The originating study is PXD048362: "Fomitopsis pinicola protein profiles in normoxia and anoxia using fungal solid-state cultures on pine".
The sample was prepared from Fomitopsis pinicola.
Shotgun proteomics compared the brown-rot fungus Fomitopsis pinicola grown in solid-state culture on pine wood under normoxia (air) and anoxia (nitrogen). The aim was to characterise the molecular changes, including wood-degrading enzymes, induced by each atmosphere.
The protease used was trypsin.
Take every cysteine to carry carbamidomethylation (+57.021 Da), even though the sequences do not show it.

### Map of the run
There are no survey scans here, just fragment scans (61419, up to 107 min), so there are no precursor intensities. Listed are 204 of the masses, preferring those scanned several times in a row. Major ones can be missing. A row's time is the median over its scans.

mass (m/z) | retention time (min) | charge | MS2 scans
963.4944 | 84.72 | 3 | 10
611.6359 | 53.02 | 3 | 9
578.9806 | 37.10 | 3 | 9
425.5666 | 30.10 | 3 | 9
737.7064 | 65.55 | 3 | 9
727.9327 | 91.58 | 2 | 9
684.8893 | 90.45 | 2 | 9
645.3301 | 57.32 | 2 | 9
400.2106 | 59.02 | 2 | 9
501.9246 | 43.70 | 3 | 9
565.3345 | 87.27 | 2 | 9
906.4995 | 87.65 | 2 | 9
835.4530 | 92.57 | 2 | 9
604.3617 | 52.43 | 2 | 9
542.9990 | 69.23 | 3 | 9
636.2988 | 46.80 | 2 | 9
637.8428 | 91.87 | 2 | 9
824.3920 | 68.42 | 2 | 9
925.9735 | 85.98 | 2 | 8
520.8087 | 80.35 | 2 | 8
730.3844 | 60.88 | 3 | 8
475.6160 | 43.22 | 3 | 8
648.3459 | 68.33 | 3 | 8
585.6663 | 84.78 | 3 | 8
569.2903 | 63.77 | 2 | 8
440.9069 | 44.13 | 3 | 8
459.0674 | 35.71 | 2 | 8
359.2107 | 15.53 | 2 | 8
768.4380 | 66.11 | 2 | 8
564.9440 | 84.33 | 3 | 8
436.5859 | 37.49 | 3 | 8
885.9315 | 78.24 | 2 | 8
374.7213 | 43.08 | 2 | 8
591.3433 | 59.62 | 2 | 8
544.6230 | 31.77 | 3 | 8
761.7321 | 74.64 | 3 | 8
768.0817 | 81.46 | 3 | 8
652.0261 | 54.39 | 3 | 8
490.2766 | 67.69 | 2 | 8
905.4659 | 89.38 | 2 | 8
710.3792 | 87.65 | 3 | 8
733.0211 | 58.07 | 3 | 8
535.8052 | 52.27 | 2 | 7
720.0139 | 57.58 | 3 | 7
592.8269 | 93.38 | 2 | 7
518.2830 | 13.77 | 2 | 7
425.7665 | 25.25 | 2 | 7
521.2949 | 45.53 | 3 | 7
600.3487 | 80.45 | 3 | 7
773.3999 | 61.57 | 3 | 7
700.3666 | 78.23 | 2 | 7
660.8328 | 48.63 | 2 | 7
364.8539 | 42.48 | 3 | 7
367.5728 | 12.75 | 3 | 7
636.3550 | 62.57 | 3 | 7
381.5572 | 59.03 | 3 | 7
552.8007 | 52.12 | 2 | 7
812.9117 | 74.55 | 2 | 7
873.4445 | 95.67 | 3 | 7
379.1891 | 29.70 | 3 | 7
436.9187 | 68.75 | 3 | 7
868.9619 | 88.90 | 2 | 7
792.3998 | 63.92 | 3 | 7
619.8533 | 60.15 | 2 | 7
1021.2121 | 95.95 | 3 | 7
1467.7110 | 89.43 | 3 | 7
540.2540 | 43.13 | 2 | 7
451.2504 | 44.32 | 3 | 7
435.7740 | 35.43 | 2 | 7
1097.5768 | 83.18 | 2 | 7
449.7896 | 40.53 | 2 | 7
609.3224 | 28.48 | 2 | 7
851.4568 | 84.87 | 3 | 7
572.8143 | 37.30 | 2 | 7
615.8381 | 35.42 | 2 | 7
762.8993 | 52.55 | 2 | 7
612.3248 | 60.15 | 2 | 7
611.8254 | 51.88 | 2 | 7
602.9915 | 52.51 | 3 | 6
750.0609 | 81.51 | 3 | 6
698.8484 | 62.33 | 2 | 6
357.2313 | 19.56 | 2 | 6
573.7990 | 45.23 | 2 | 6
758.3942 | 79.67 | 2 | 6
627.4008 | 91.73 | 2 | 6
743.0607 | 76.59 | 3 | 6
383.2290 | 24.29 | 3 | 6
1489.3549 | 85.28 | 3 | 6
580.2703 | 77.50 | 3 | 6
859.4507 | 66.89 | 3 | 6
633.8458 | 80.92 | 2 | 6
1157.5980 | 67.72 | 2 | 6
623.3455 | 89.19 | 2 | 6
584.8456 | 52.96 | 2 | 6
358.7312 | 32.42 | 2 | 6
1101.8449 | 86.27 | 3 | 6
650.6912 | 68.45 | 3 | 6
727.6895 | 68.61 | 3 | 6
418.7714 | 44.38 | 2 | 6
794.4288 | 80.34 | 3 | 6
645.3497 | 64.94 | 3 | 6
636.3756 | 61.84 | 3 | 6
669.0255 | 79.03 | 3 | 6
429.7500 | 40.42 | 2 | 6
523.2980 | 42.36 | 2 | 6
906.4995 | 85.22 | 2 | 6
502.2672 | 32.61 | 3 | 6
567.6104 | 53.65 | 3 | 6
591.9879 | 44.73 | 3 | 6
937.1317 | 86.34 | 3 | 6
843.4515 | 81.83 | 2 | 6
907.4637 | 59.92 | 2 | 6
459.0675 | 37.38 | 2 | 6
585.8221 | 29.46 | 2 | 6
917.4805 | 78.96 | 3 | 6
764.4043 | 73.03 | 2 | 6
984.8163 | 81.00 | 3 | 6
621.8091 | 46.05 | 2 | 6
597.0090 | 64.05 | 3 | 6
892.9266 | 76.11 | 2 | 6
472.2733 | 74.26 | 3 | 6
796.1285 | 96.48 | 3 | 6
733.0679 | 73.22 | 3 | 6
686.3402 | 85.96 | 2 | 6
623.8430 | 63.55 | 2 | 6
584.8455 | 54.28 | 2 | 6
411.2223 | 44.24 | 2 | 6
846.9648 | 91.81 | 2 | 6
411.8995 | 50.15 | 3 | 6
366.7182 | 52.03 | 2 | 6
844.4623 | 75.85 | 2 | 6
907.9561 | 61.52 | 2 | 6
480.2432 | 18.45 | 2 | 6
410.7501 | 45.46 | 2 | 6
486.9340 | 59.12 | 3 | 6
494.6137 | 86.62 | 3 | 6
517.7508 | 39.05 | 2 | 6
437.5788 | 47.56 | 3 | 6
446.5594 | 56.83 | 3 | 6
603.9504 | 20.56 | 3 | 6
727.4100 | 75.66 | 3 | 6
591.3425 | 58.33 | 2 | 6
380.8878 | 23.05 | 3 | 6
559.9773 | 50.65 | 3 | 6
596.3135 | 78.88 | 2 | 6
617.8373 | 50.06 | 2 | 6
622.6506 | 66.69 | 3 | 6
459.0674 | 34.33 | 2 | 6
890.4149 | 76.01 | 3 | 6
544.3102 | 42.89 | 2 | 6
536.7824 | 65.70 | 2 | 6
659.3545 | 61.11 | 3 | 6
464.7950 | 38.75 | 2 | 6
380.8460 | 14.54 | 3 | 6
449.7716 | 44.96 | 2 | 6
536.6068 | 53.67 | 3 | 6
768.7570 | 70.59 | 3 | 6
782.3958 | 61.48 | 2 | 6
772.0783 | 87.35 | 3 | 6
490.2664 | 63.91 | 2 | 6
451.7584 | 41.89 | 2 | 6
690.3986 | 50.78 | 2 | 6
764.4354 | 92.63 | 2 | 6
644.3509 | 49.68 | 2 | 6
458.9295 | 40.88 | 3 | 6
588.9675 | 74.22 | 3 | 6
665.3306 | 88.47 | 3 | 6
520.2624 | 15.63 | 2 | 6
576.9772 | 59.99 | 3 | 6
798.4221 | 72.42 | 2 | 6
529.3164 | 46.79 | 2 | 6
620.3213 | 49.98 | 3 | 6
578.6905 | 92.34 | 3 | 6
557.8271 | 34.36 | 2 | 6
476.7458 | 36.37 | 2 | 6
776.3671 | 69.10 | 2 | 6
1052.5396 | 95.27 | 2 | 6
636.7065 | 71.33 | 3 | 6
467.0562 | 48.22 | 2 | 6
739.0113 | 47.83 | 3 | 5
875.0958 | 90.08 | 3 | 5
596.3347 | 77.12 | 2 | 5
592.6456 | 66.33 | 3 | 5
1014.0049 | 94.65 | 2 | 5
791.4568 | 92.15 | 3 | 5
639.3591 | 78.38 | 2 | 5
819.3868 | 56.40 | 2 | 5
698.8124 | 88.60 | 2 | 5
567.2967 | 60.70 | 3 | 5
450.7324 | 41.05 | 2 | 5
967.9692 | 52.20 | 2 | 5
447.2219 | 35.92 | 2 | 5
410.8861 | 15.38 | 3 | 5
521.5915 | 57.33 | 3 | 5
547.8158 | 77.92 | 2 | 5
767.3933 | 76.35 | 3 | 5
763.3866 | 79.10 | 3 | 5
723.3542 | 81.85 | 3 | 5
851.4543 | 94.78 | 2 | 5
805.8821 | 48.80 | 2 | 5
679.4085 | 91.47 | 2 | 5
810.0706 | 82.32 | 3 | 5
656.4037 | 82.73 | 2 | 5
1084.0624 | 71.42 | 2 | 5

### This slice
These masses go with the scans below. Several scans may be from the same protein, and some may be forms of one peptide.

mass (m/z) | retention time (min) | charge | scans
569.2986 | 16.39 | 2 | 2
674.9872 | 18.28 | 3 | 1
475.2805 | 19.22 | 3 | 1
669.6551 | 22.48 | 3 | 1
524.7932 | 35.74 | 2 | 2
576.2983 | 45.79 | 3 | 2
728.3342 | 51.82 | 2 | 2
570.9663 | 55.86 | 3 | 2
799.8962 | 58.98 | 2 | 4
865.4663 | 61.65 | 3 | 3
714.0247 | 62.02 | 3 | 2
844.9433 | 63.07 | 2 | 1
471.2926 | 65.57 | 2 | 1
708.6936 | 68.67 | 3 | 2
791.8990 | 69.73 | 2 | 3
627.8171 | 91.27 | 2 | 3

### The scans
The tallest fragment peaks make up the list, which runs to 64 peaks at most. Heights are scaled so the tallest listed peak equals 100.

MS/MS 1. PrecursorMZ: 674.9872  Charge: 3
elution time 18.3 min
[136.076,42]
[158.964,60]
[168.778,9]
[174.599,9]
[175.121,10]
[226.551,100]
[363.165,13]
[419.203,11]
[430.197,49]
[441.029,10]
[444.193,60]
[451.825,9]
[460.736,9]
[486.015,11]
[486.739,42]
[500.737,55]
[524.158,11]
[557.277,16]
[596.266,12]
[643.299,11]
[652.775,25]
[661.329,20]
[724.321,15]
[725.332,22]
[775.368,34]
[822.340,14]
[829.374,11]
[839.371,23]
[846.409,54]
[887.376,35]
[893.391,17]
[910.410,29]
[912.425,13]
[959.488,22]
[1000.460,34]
Labelled peaks: Y immonium at 136.08, y1 at 175.12, y6++ at 363.17, b7++ at 444.19, b8++ at 500.74, b9++ at 557.28, b5 at 596.27, y6-CH4SO at 661.33, b6 at 724.32, y6 at 725.33, y7-CH4SO at 775.37, y7-NH3 at 822.34, y7 at 839.37, y8-CH4SO at 846.41, b7 at 887.38, y8-NH3 at 893.39, y8 at 910.41, y9-CH4SO at 959.49, b8 at 1000.46
Ranking: {"YTGHHQYLIANSNTTM[Oxidation]R": 0.99}
Protein: NAD-binding protein (FOMPIDRAFT_50484, S8F9A1, Fomitopsis schrenkii)

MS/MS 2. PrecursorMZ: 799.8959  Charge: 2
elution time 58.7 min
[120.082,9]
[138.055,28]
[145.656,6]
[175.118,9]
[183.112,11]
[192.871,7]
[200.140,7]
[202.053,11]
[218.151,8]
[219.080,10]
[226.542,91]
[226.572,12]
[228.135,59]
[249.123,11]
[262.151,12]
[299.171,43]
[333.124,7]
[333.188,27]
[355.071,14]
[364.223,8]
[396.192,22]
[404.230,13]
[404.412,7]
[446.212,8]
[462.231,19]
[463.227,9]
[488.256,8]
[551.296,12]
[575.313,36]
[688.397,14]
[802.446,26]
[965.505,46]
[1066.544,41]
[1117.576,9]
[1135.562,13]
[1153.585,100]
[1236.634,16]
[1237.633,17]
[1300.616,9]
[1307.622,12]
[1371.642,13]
Labelled peaks: y1 at 175.12, a2 at 200.14, int(AM[Oxidation]) at 219.08, b2 at 228.14, y2 at 262.15, b3 at 299.17, int(NAM[Oxidation]) at 333.12, y3 at 333.19, b4 at 446.21, y4 at 462.23, y5 at 575.31, y6 at 688.40, y7 at 802.45, y8 at 965.51, y9 at 1066.54, y10-H2O at 1135.56, y10 at 1153.59, y11 at 1300.62, y12 at 1371.64
Ranking: {"LNAM[Oxidation]STYNILEASR": 0.99}
Protein: NAD-binding protein (FOMPIDRAFT_50484, S8F9A1, Fomitopsis schrenkii)

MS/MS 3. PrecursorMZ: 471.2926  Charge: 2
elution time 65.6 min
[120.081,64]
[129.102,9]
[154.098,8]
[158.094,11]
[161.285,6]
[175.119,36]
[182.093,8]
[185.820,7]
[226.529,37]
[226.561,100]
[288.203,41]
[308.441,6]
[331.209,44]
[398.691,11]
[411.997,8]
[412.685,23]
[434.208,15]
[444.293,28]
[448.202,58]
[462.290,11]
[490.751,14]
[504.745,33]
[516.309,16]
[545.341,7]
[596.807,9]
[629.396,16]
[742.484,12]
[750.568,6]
Labelled peaks: y1-NH3 at 158.09, y1 at 175.12, b2-H2O at 182.09, y2 at 288.20, prec-H2O++ at 462.29, y4 at 516.31, y5 at 629.40, y6 at 742.48
Ranking: {"QALLLDLR": 0.99}
Protein: Aminoglycoside phosphotransferase domain-containing protein (DAEQUDRAFT_724539, A0A165RUB2, Daedalea quercina)

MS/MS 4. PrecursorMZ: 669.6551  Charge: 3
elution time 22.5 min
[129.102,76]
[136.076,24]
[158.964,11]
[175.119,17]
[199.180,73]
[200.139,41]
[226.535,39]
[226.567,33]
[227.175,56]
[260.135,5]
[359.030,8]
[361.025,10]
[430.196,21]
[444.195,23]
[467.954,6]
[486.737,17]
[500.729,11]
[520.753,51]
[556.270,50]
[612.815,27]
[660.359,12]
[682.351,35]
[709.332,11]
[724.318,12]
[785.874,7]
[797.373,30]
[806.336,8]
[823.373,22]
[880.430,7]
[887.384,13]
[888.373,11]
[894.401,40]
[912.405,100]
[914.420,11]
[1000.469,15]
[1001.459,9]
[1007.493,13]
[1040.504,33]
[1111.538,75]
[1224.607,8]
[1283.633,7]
Against scan 1, the neutral mass is about 16.00 Da lighter. Shared peaks include scan 1's b6, b7, b7++, b8, b8++ and y1. Moved by the same mass: that scan's y6 to 709.33, y7 to 823.37, y8 to 894.40.
Labelled peaks: Y immonium at 136.08, y1 at 175.12, b7++ at 444.20, b8++ at 500.73, y6 at 709.33, b6 at 724.32, y7-NH3 at 806.34, y7 at 823.37, b7 at 887.38, y8 at 894.40, b8 at 1000.47, y9 at 1007.49, y11 at 1283.63
Ranking: {"YTGHHQYLIANSNTTMR": 0.90}
Protein: NAD-binding protein (FOMPIDRAFT_50484, S8F9A1, Fomitopsis schrenkii)

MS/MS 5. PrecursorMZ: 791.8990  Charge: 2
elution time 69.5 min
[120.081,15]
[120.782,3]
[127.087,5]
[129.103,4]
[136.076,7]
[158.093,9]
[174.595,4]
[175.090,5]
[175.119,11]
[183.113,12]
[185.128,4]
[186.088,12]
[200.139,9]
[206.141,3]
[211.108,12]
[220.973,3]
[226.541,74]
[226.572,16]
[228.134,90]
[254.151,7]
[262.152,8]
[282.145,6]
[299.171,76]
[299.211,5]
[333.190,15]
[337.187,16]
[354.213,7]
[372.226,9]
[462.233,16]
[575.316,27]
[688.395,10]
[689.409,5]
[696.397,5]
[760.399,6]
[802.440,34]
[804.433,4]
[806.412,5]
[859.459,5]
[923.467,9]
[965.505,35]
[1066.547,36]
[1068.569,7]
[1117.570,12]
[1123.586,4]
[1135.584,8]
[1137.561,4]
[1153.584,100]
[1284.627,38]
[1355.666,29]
Relative to scan 2, this peptide measures about 15.99 Da lighter. Recurring here: scan 2's y3, y4, y5, y6, y7, y8, y9 and y10. Moved by the same mass: scan 2's y11 to 1284.63, y12 to 1355.67.
Labelled peaks: Y immonium at 136.08, y1-NH3 at 158.09, y1 at 175.12, int(NA) at 186.09, a2 at 200.14, b2-NH3 at 211.11, b2 at 228.13, y2 at 262.15, b3-NH3 at 282.15, b3 at 299.17, y3 at 333.19, y4 at 462.23, y5 at 575.32, y6 at 688.40, y7 at 802.44, y8 at 965.51, y9 at 1066.55, y10-H2O at 1135.58, y10 at 1153.58, y11 at 1284.63, y12 at 1355.67
Ranking: {"LNAMSTYNILEASR": 0.99}
Protein: NAD-binding protein (FOMPIDRAFT_50484, S8F9A1, Fomitopsis schrenkii)

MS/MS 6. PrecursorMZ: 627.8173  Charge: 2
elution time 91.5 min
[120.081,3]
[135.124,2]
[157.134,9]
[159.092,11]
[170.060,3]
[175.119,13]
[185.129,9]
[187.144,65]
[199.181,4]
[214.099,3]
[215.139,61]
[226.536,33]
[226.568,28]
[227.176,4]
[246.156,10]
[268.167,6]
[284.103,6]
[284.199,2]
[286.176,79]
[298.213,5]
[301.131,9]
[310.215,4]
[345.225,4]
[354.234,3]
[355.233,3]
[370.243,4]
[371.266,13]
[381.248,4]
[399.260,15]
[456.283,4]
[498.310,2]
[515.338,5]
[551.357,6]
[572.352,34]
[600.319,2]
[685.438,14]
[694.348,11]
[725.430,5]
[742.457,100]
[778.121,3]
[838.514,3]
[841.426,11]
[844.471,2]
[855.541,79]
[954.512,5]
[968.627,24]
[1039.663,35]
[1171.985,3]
Labelled peaks: F immonium at 120.08, W immonium at 159.09, y1 at 175.12, y2 at 246.16, b2-NH3 at 284.10, b2 at 301.13, y6 at 694.35, y7 at 841.43, y8 at 954.51
Ranking: {"WNLFGYIDAR": 0.90}
Protein: NAD-binding protein (FOMPIDRAFT_50484, S8F9A1, Fomitopsis schrenkii)
Probably mixed in: TLAILGLGGIGLR, charge 2, m/z 627.40; its peaks: b2 at 215.14, b3 at 286.18, y3 at 345.23, b4 at 399.26, y6 at 572.35, y7 at 685.44, y8 at 742.46, y9 at 855.54, y10 at 968.63, y11 at 1039.66

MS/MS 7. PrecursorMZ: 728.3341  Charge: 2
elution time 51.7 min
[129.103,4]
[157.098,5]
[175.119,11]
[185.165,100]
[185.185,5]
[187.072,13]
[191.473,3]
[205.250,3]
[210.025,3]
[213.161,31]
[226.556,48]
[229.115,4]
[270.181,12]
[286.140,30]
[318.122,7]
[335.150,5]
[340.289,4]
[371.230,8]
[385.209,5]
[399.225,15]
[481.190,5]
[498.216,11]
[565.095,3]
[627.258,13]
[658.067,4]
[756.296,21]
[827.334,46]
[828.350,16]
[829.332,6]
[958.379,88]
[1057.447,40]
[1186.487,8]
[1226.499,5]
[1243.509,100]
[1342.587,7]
Labelled peaks: int(VG-CO) at 129.10, int(VG) at 157.10, y1 at 175.12, a2 at 185.17, int(GE) at 187.07, b2 at 213.16, b3 at 270.18, int(VGE) at 286.14, y2-NH3 at 318.12, y2 at 335.15, a4 at 371.23, int(VGEV) at 385.21, b4 at 399.23, y3-NH3 at 481.19, y3 at 498.22, y4 at 627.26, y5 at 756.30, y6 at 827.33, y7 at 958.38, y8 at 1057.45, y9 at 1186.49, y10-NH3 at 1226.50, y10 at 1243.51, y11 at 1342.59
Ranking: {"LVGEVMAEEYCR": 0.99}
Protein: NAD-binding protein (FOMPIDRAFT_50484, S8F9A1, Fomitopsis schrenkii)

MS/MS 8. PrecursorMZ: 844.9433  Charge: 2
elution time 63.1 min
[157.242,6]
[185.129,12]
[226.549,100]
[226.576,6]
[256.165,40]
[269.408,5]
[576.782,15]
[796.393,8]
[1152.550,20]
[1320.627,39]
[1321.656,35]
Labelled peaks: b2 at 185.13, b3 at 256.17, y11++ at 576.78, y7 at 796.39, y11 at 1152.55, y13 at 1320.63
Ranking: {"LAALPAPGMAASSTQFR": 0.90}
Protein: NAD-binding protein (FOMPIDRAFT_50484, S8F9A1, Fomitopsis schrenkii)

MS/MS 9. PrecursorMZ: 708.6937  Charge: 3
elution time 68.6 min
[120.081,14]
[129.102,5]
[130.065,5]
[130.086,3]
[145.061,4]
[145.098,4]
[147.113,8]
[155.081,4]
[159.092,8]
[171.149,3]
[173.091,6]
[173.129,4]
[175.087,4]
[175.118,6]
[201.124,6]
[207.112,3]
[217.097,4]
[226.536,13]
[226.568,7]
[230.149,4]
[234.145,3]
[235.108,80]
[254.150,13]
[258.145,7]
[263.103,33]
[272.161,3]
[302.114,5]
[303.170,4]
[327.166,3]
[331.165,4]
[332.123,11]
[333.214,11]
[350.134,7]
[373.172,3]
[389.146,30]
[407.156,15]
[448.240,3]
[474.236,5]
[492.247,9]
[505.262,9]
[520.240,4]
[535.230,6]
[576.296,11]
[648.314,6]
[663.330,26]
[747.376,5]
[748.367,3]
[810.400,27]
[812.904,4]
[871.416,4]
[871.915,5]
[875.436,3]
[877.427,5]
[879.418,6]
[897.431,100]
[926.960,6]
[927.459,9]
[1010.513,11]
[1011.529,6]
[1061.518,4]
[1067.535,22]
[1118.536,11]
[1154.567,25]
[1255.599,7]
Labelled peaks: a2 at 145.10, b2-H2O at 155.08, W immonium at 159.09, b2 at 173.09, y1 at 175.12, b3-H2O at 254.15, b3 at 272.16, y4 at 535.23, y5 at 648.31, y6 at 747.38, y13++ at 812.90, y7 at 875.44, y14++ at 877.43, y15++ at 926.96, y15++ isotope at 927.46, y8 at 1061.52, y9 at 1118.54, y10 at 1255.60
Ranking: {"ATVVELQQHGWQVINMDR": 0.90}
Protein: NAD-binding protein (FOMPIDRAFT_50484, S8F9A1, Fomitopsis schrenkii)

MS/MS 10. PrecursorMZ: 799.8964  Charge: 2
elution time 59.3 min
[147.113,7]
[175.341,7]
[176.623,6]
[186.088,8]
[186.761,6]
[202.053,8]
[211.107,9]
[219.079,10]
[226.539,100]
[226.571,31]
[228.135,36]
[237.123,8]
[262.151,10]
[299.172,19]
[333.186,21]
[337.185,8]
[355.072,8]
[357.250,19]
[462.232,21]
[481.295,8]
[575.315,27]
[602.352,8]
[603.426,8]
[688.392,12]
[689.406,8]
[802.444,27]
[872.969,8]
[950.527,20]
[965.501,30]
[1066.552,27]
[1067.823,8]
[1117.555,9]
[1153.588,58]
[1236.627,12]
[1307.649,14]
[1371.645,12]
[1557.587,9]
The same precursor as scan 2. Shared peaks include scan 2's y4, y5, y6, y7, y8, y9, y10 and y12.
Labelled peaks: int(NA) at 186.09, b2-NH3 at 211.11, int(AM[Oxidation]) at 219.08, b2 at 228.14, y2 at 262.15, b3 at 299.17, y3 at 333.19, y4 at 462.23, y5 at 575.32, y6 at 688.39, y7 at 802.44, y8 at 965.50, y9 at 1066.55, y10 at 1153.59, y11-CH4SO at 1236.63, y12 at 1371.65
Ranking: {"LNAM[Oxidation]STYNILEASR": 0.99}
Protein: NAD-binding protein (FOMPIDRAFT_50484, S8F9A1, Fomitopsis schrenkii)

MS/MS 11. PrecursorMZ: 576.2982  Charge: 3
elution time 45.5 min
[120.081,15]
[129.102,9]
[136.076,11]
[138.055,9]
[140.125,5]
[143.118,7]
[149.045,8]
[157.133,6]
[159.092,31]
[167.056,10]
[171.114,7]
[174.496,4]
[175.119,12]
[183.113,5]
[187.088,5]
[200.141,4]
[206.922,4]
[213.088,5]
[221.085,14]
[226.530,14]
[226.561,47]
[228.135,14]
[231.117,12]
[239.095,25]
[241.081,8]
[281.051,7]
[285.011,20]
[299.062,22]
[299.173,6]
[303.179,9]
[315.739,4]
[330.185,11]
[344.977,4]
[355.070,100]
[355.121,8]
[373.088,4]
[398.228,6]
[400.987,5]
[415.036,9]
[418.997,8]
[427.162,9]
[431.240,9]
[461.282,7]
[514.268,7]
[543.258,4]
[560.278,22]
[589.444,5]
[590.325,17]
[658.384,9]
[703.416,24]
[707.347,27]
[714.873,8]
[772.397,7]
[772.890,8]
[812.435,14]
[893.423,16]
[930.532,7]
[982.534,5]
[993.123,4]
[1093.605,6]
Against scan 10, this peptide measures about 128.09 Da heavier. The peaks in common include that scan's b2 and b3. Moved by the same mass: that scan's y3 to 461.28 (y4 here), y4 to 590.33 (y5 here), y5 to 703.42 (y6 here), y7 to 930.53 (y8 here), y8 to 1093.61 (y9 here).
Labelled peaks: y1-H2O at 129.10, Y immonium at 136.08, a2 at 200.14, b2 at 228.14, b3 at 299.17, y4 at 461.28, y5 at 590.33, y6 at 703.42, y12++ at 714.87, y8 at 930.53, y9 at 1093.61
Ranking: {"LNAM[Oxidation]STYNILEASRK": 0.90}
Protein: NAD-binding protein (FOMPIDRAFT_50484, S8F9A1, Fomitopsis schrenkii)
Probably mixed in: EEWFEQGAR, charge 2, m/z 576.26; its peaks: y1 at 175.12, y3 at 303.18, y4 at 431.24, y5 at 560.28, y6 at 707.35

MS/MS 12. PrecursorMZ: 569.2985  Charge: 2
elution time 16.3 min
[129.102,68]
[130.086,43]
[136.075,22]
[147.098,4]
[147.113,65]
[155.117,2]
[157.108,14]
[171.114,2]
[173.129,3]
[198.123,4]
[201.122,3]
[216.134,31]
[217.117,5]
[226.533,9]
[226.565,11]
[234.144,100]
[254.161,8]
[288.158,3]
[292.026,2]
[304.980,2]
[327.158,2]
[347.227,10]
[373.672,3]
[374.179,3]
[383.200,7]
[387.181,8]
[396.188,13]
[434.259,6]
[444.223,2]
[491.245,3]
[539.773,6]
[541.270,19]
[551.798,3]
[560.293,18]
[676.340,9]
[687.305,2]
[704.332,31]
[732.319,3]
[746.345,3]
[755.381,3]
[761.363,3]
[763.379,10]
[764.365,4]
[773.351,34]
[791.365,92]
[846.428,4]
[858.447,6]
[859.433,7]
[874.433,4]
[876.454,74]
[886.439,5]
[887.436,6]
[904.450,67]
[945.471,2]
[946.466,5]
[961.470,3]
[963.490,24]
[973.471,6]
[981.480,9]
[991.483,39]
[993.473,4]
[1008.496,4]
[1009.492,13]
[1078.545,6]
Labelled peaks: y1-H2O at 129.10, y1-NH3 at 130.09, Y immonium at 136.08, y1 at 147.11, int(SL-CO) at 173.13, int(SL) at 201.12, y2-H2O at 216.13, y2-NH3 at 217.12, y2 at 234.14, b2 at 254.16, y3 at 347.23, b3 at 383.20, b7-H2O++ at 387.18, b7++ at 396.19, y4 at 434.26, y9++ at 491.25, b5 at 541.27, prec-H2O++ at 560.29, a6 at 676.34, b6-NH3 at 687.31, b6 at 704.33, y7 at 755.38, b7-H2O at 773.35, b7 at 791.37, a8 at 876.45, b8-H2O at 886.44, b8 at 904.45, a9 at 963.49, b9-H2O at 973.47, y9 at 981.48, b9 at 991.48
Ranking: {"RPESAYSLSK": 0.99}
Protein: NAD-binding protein (FOMPIDRAFT_50484, S8F9A1, Fomitopsis schrenkii)

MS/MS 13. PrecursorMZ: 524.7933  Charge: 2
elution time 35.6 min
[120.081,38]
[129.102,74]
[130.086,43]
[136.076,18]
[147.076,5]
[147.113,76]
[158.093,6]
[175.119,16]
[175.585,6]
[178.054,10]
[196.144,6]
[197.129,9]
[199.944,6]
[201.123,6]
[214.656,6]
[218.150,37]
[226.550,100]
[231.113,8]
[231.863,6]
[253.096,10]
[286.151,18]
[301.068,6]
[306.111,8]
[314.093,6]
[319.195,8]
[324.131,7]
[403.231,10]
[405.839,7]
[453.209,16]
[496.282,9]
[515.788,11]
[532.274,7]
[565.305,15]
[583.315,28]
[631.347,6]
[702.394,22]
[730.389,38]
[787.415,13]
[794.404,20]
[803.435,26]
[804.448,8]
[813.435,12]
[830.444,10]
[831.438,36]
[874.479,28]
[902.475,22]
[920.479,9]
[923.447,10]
Labelled peaks: F immonium at 120.08, y1-H2O at 129.10, y1-NH3 at 130.09, y1 at 147.11, y2-NH3 at 201.12, y2 at 218.15, b2 at 286.15, y3 at 319.20, prec-H2O++ at 515.79, b5-H2O at 565.31, b5 at 583.32, a6 at 702.39, b6 at 730.39, b7-H2O at 813.44, b7 at 831.44, a8 at 874.48, b8 at 902.48
Ranking: {"[Acetyl]-SRPLSFTAK": 0.85, "[Acetyl]-SRPISFTAK": 0.15}
The I/L forms fit the peaks equally well.
Protein: NAD-binding protein (FOMPIDRAFT_50484, S8F9A1, Fomitopsis schrenkii)

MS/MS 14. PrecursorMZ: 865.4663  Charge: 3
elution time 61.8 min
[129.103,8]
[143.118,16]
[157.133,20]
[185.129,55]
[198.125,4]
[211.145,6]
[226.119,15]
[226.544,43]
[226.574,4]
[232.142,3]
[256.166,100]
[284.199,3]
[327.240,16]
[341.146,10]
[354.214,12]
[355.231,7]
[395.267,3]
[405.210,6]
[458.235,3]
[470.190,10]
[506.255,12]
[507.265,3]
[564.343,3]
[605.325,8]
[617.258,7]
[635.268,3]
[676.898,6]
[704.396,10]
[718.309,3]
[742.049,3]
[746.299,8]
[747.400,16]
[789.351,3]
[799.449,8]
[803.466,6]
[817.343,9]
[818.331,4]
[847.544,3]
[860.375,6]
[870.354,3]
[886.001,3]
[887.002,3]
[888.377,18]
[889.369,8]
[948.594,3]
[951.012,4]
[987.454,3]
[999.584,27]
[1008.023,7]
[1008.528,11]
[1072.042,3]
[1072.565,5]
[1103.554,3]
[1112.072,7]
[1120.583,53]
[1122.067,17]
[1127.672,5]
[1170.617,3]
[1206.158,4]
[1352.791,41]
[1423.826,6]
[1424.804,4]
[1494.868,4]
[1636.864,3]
Labelled peaks: y1-H2O at 129.10, a2 at 157.13, b2 at 185.13, int(PQ-CO) at 198.13, int(PQ) at 226.12, b3 at 256.17, int(LAV) at 284.20, a4 at 327.24, int(PQD) at 341.15, int(PQK) at 354.21, b4 at 355.23, int(PVVV) at 395.27, y5 at 405.21, int(PQDE) at 470.19, y6 at 506.26, y12++ at 564.34, y7 at 605.33, int(PQDEF) at 617.26, y14++ at 676.90, y8 at 704.40, int(PQDEFE) at 746.30, y9 at 803.47, y18++ at 886.00, y11 at 999.58, y20++ at 1008.02, y20++ isotope at 1008.53, y22-NH3++ at 1112.07, y22++ at 1120.58, y12 at 1127.67, y14 at 1352.79, y15 at 1423.83, y16 at 1494.87
Ranking: {"ALAVPQDEFEAAPQKPVVVVTGGSGK": 0.99}
Protein: NAD-binding protein (FOMPIDRAFT_50484, S8F9A1, Fomitopsis schrenkii)

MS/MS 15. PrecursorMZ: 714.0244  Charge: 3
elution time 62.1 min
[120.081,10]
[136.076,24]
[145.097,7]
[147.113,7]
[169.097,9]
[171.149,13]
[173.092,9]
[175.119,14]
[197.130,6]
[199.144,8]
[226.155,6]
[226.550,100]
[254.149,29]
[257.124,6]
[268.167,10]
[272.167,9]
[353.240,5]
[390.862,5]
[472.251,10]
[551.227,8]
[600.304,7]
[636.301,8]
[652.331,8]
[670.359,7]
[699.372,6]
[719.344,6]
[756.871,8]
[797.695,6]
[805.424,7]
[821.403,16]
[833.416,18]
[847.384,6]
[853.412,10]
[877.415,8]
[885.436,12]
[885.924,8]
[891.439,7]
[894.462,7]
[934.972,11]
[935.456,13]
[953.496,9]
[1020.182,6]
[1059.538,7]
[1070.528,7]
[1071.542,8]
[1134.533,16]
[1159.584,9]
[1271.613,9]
Against scan 9, this peptide measures about 15.99 Da heavier. Shared peaks include that scan's b2 and y1. Moved by the same mass, divided by the ion's charge: scan 9's y4 to 551.23, y7 to 891.44, y9 to 1134.53, y10 to 1271.61, y14++ to 885.44.
Labelled peaks: a2 at 145.10, b2 at 173.09, y1 at 175.12, b3-H2O at 254.15, y4 at 551.23, y10++ at 636.30, y14++ at 885.44, y7 at 891.44, y15++ at 934.97, y9 at 1134.53, y10 at 1271.61
Ranking: {"ATVVELQQHGWQVINM[Oxidation]DR": 0.90}
Protein: NAD-binding protein (FOMPIDRAFT_50484, S8F9A1, Fomitopsis schrenkii)

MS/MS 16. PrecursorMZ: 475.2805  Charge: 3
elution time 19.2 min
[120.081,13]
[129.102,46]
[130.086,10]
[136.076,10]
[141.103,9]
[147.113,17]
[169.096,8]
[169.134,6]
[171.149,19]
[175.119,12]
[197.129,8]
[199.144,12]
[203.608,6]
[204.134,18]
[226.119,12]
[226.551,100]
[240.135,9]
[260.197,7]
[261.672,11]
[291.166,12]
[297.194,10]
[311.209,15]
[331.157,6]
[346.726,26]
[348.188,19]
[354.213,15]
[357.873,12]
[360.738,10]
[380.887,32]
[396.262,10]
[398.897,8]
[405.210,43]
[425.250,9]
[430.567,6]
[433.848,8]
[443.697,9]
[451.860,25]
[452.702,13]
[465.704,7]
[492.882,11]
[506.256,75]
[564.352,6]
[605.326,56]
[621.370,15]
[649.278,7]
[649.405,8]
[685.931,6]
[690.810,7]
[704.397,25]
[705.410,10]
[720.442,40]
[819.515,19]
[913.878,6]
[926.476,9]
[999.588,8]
Against scan 14, this peptide measures about 1170.56 Da lighter. The peaks in common include scan 14's y5, y6, y7, y8, y11 and y12++.
Labelled peaks: y1-H2O at 129.10, y1-NH3 at 130.09, a2 at 141.10, y1 at 147.11, b2 at 169.10, int(PV-CO) at 169.13, int(VV-CO) at 171.15, int(PV) at 197.13, int(VV) at 199.14, y2 at 204.13, int(PQ) at 226.12, y3 at 291.17, y4-NH3 at 331.16, y4 at 348.19, int(PQK) at 354.21, y5 at 405.21, b4 at 425.25, y6 at 506.26, y12++ at 564.35, y7 at 605.33, b6 at 621.37, int(PQKPVV) at 649.41, y8 at 704.40, b7 at 720.44, b8 at 819.52, y11 at 999.59
Ranking: {"APQKPVVVVTGGSGK": 0.99}
Protein: NAD-binding protein (FOMPIDRAFT_50484, S8F9A1, Fomitopsis schrenkii)

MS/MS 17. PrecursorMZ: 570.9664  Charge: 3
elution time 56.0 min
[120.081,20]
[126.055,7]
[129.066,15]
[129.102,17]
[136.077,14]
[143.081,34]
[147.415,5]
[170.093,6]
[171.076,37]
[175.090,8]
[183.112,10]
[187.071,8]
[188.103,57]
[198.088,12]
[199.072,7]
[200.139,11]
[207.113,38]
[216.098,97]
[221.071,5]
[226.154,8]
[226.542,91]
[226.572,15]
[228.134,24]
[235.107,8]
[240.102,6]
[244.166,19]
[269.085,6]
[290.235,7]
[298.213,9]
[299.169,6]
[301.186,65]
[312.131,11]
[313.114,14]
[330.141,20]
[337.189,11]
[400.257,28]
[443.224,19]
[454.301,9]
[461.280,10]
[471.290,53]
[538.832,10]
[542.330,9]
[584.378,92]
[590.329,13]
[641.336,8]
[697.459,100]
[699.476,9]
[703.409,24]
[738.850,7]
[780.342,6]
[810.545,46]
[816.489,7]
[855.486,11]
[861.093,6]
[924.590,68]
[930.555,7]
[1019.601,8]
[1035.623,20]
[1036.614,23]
Relative to scan 11, this peptide measures about 16.00 Da lighter. The peaks in common include scan 11's b2, b3, y4, y5 and y6.
Labelled peaks: y1-H2O at 129.10, Y immonium at 136.08, a2 at 200.14, b2 at 228.13, b3 at 299.17, y4 at 461.28, y5 at 590.33, y11++ at 641.34, y6 at 703.41, y7 at 816.49, y8 at 930.56
Ranking: {"LNAMSTYNILEASRK": 0.90}
Protein: NAD-binding protein (FOMPIDRAFT_50484, S8F9A1, Fomitopsis schrenkii)

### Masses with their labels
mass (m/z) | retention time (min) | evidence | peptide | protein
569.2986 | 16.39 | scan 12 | RPESAYSLSK | NAD-binding protein (S8F9A1)
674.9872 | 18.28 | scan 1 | YTGHHQYLIANSNTTM[Oxidation]R | NAD-binding protein (S8F9A1)
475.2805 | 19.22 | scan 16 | APQKPVVVVTGGSGK | NAD-binding protein (S8F9A1)
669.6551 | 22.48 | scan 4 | YTGHHQYLIANSNTTMR | NAD-binding protein (S8F9A1)
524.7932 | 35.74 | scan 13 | [Acetyl]-SRPLSFTAK | NAD-binding protein (S8F9A1)
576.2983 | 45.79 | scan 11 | LNAM[Oxidation]STYNILEASRK | NAD-binding protein (S8F9A1)
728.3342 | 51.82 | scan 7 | LVGEVMAEEYCR | NAD-binding protein (S8F9A1)
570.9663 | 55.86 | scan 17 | LNAMSTYNILEASRK | NAD-binding protein (S8F9A1)
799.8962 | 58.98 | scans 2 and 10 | LNAM[Oxidation]STYNILEASR | NAD-binding protein (S8F9A1)
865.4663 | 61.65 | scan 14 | ALAVPQDEFEAAPQKPVVVVTGGSGK | NAD-binding protein (S8F9A1)
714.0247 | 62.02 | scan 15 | ATVVELQQHGWQVINM[Oxidation]DR | NAD-binding protein (S8F9A1)
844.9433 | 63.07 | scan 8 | LAALPAPGMAASSTQFR | NAD-binding protein (S8F9A1)
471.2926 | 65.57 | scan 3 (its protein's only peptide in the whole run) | QALLLDLR | Aminoglycoside phosphotransferase domain-containing protein (A0A165RUB2) (rests on one peptide)
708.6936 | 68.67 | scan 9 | ATVVELQQHGWQVINMDR | NAD-binding protein (S8F9A1)
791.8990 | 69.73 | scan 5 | LNAMSTYNILEASR | NAD-binding protein (S8F9A1)
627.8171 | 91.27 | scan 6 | WNLFGYIDAR | NAD-binding protein (S8F9A1)

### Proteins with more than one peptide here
- Scans 1, 2, 4, 5, 6, 7, 8, 9, 10, 11, 12, 13, 14, 15, 16 and 17: 11 peptides of NAD-binding protein (FOMPIDRAFT_50484, S8F9A1, Fomitopsis schrenkii). These scans cover residues 2-10, 12-37, 41-58, 102-133, 169-190, 226-235 and 249-265 of its 310 residues.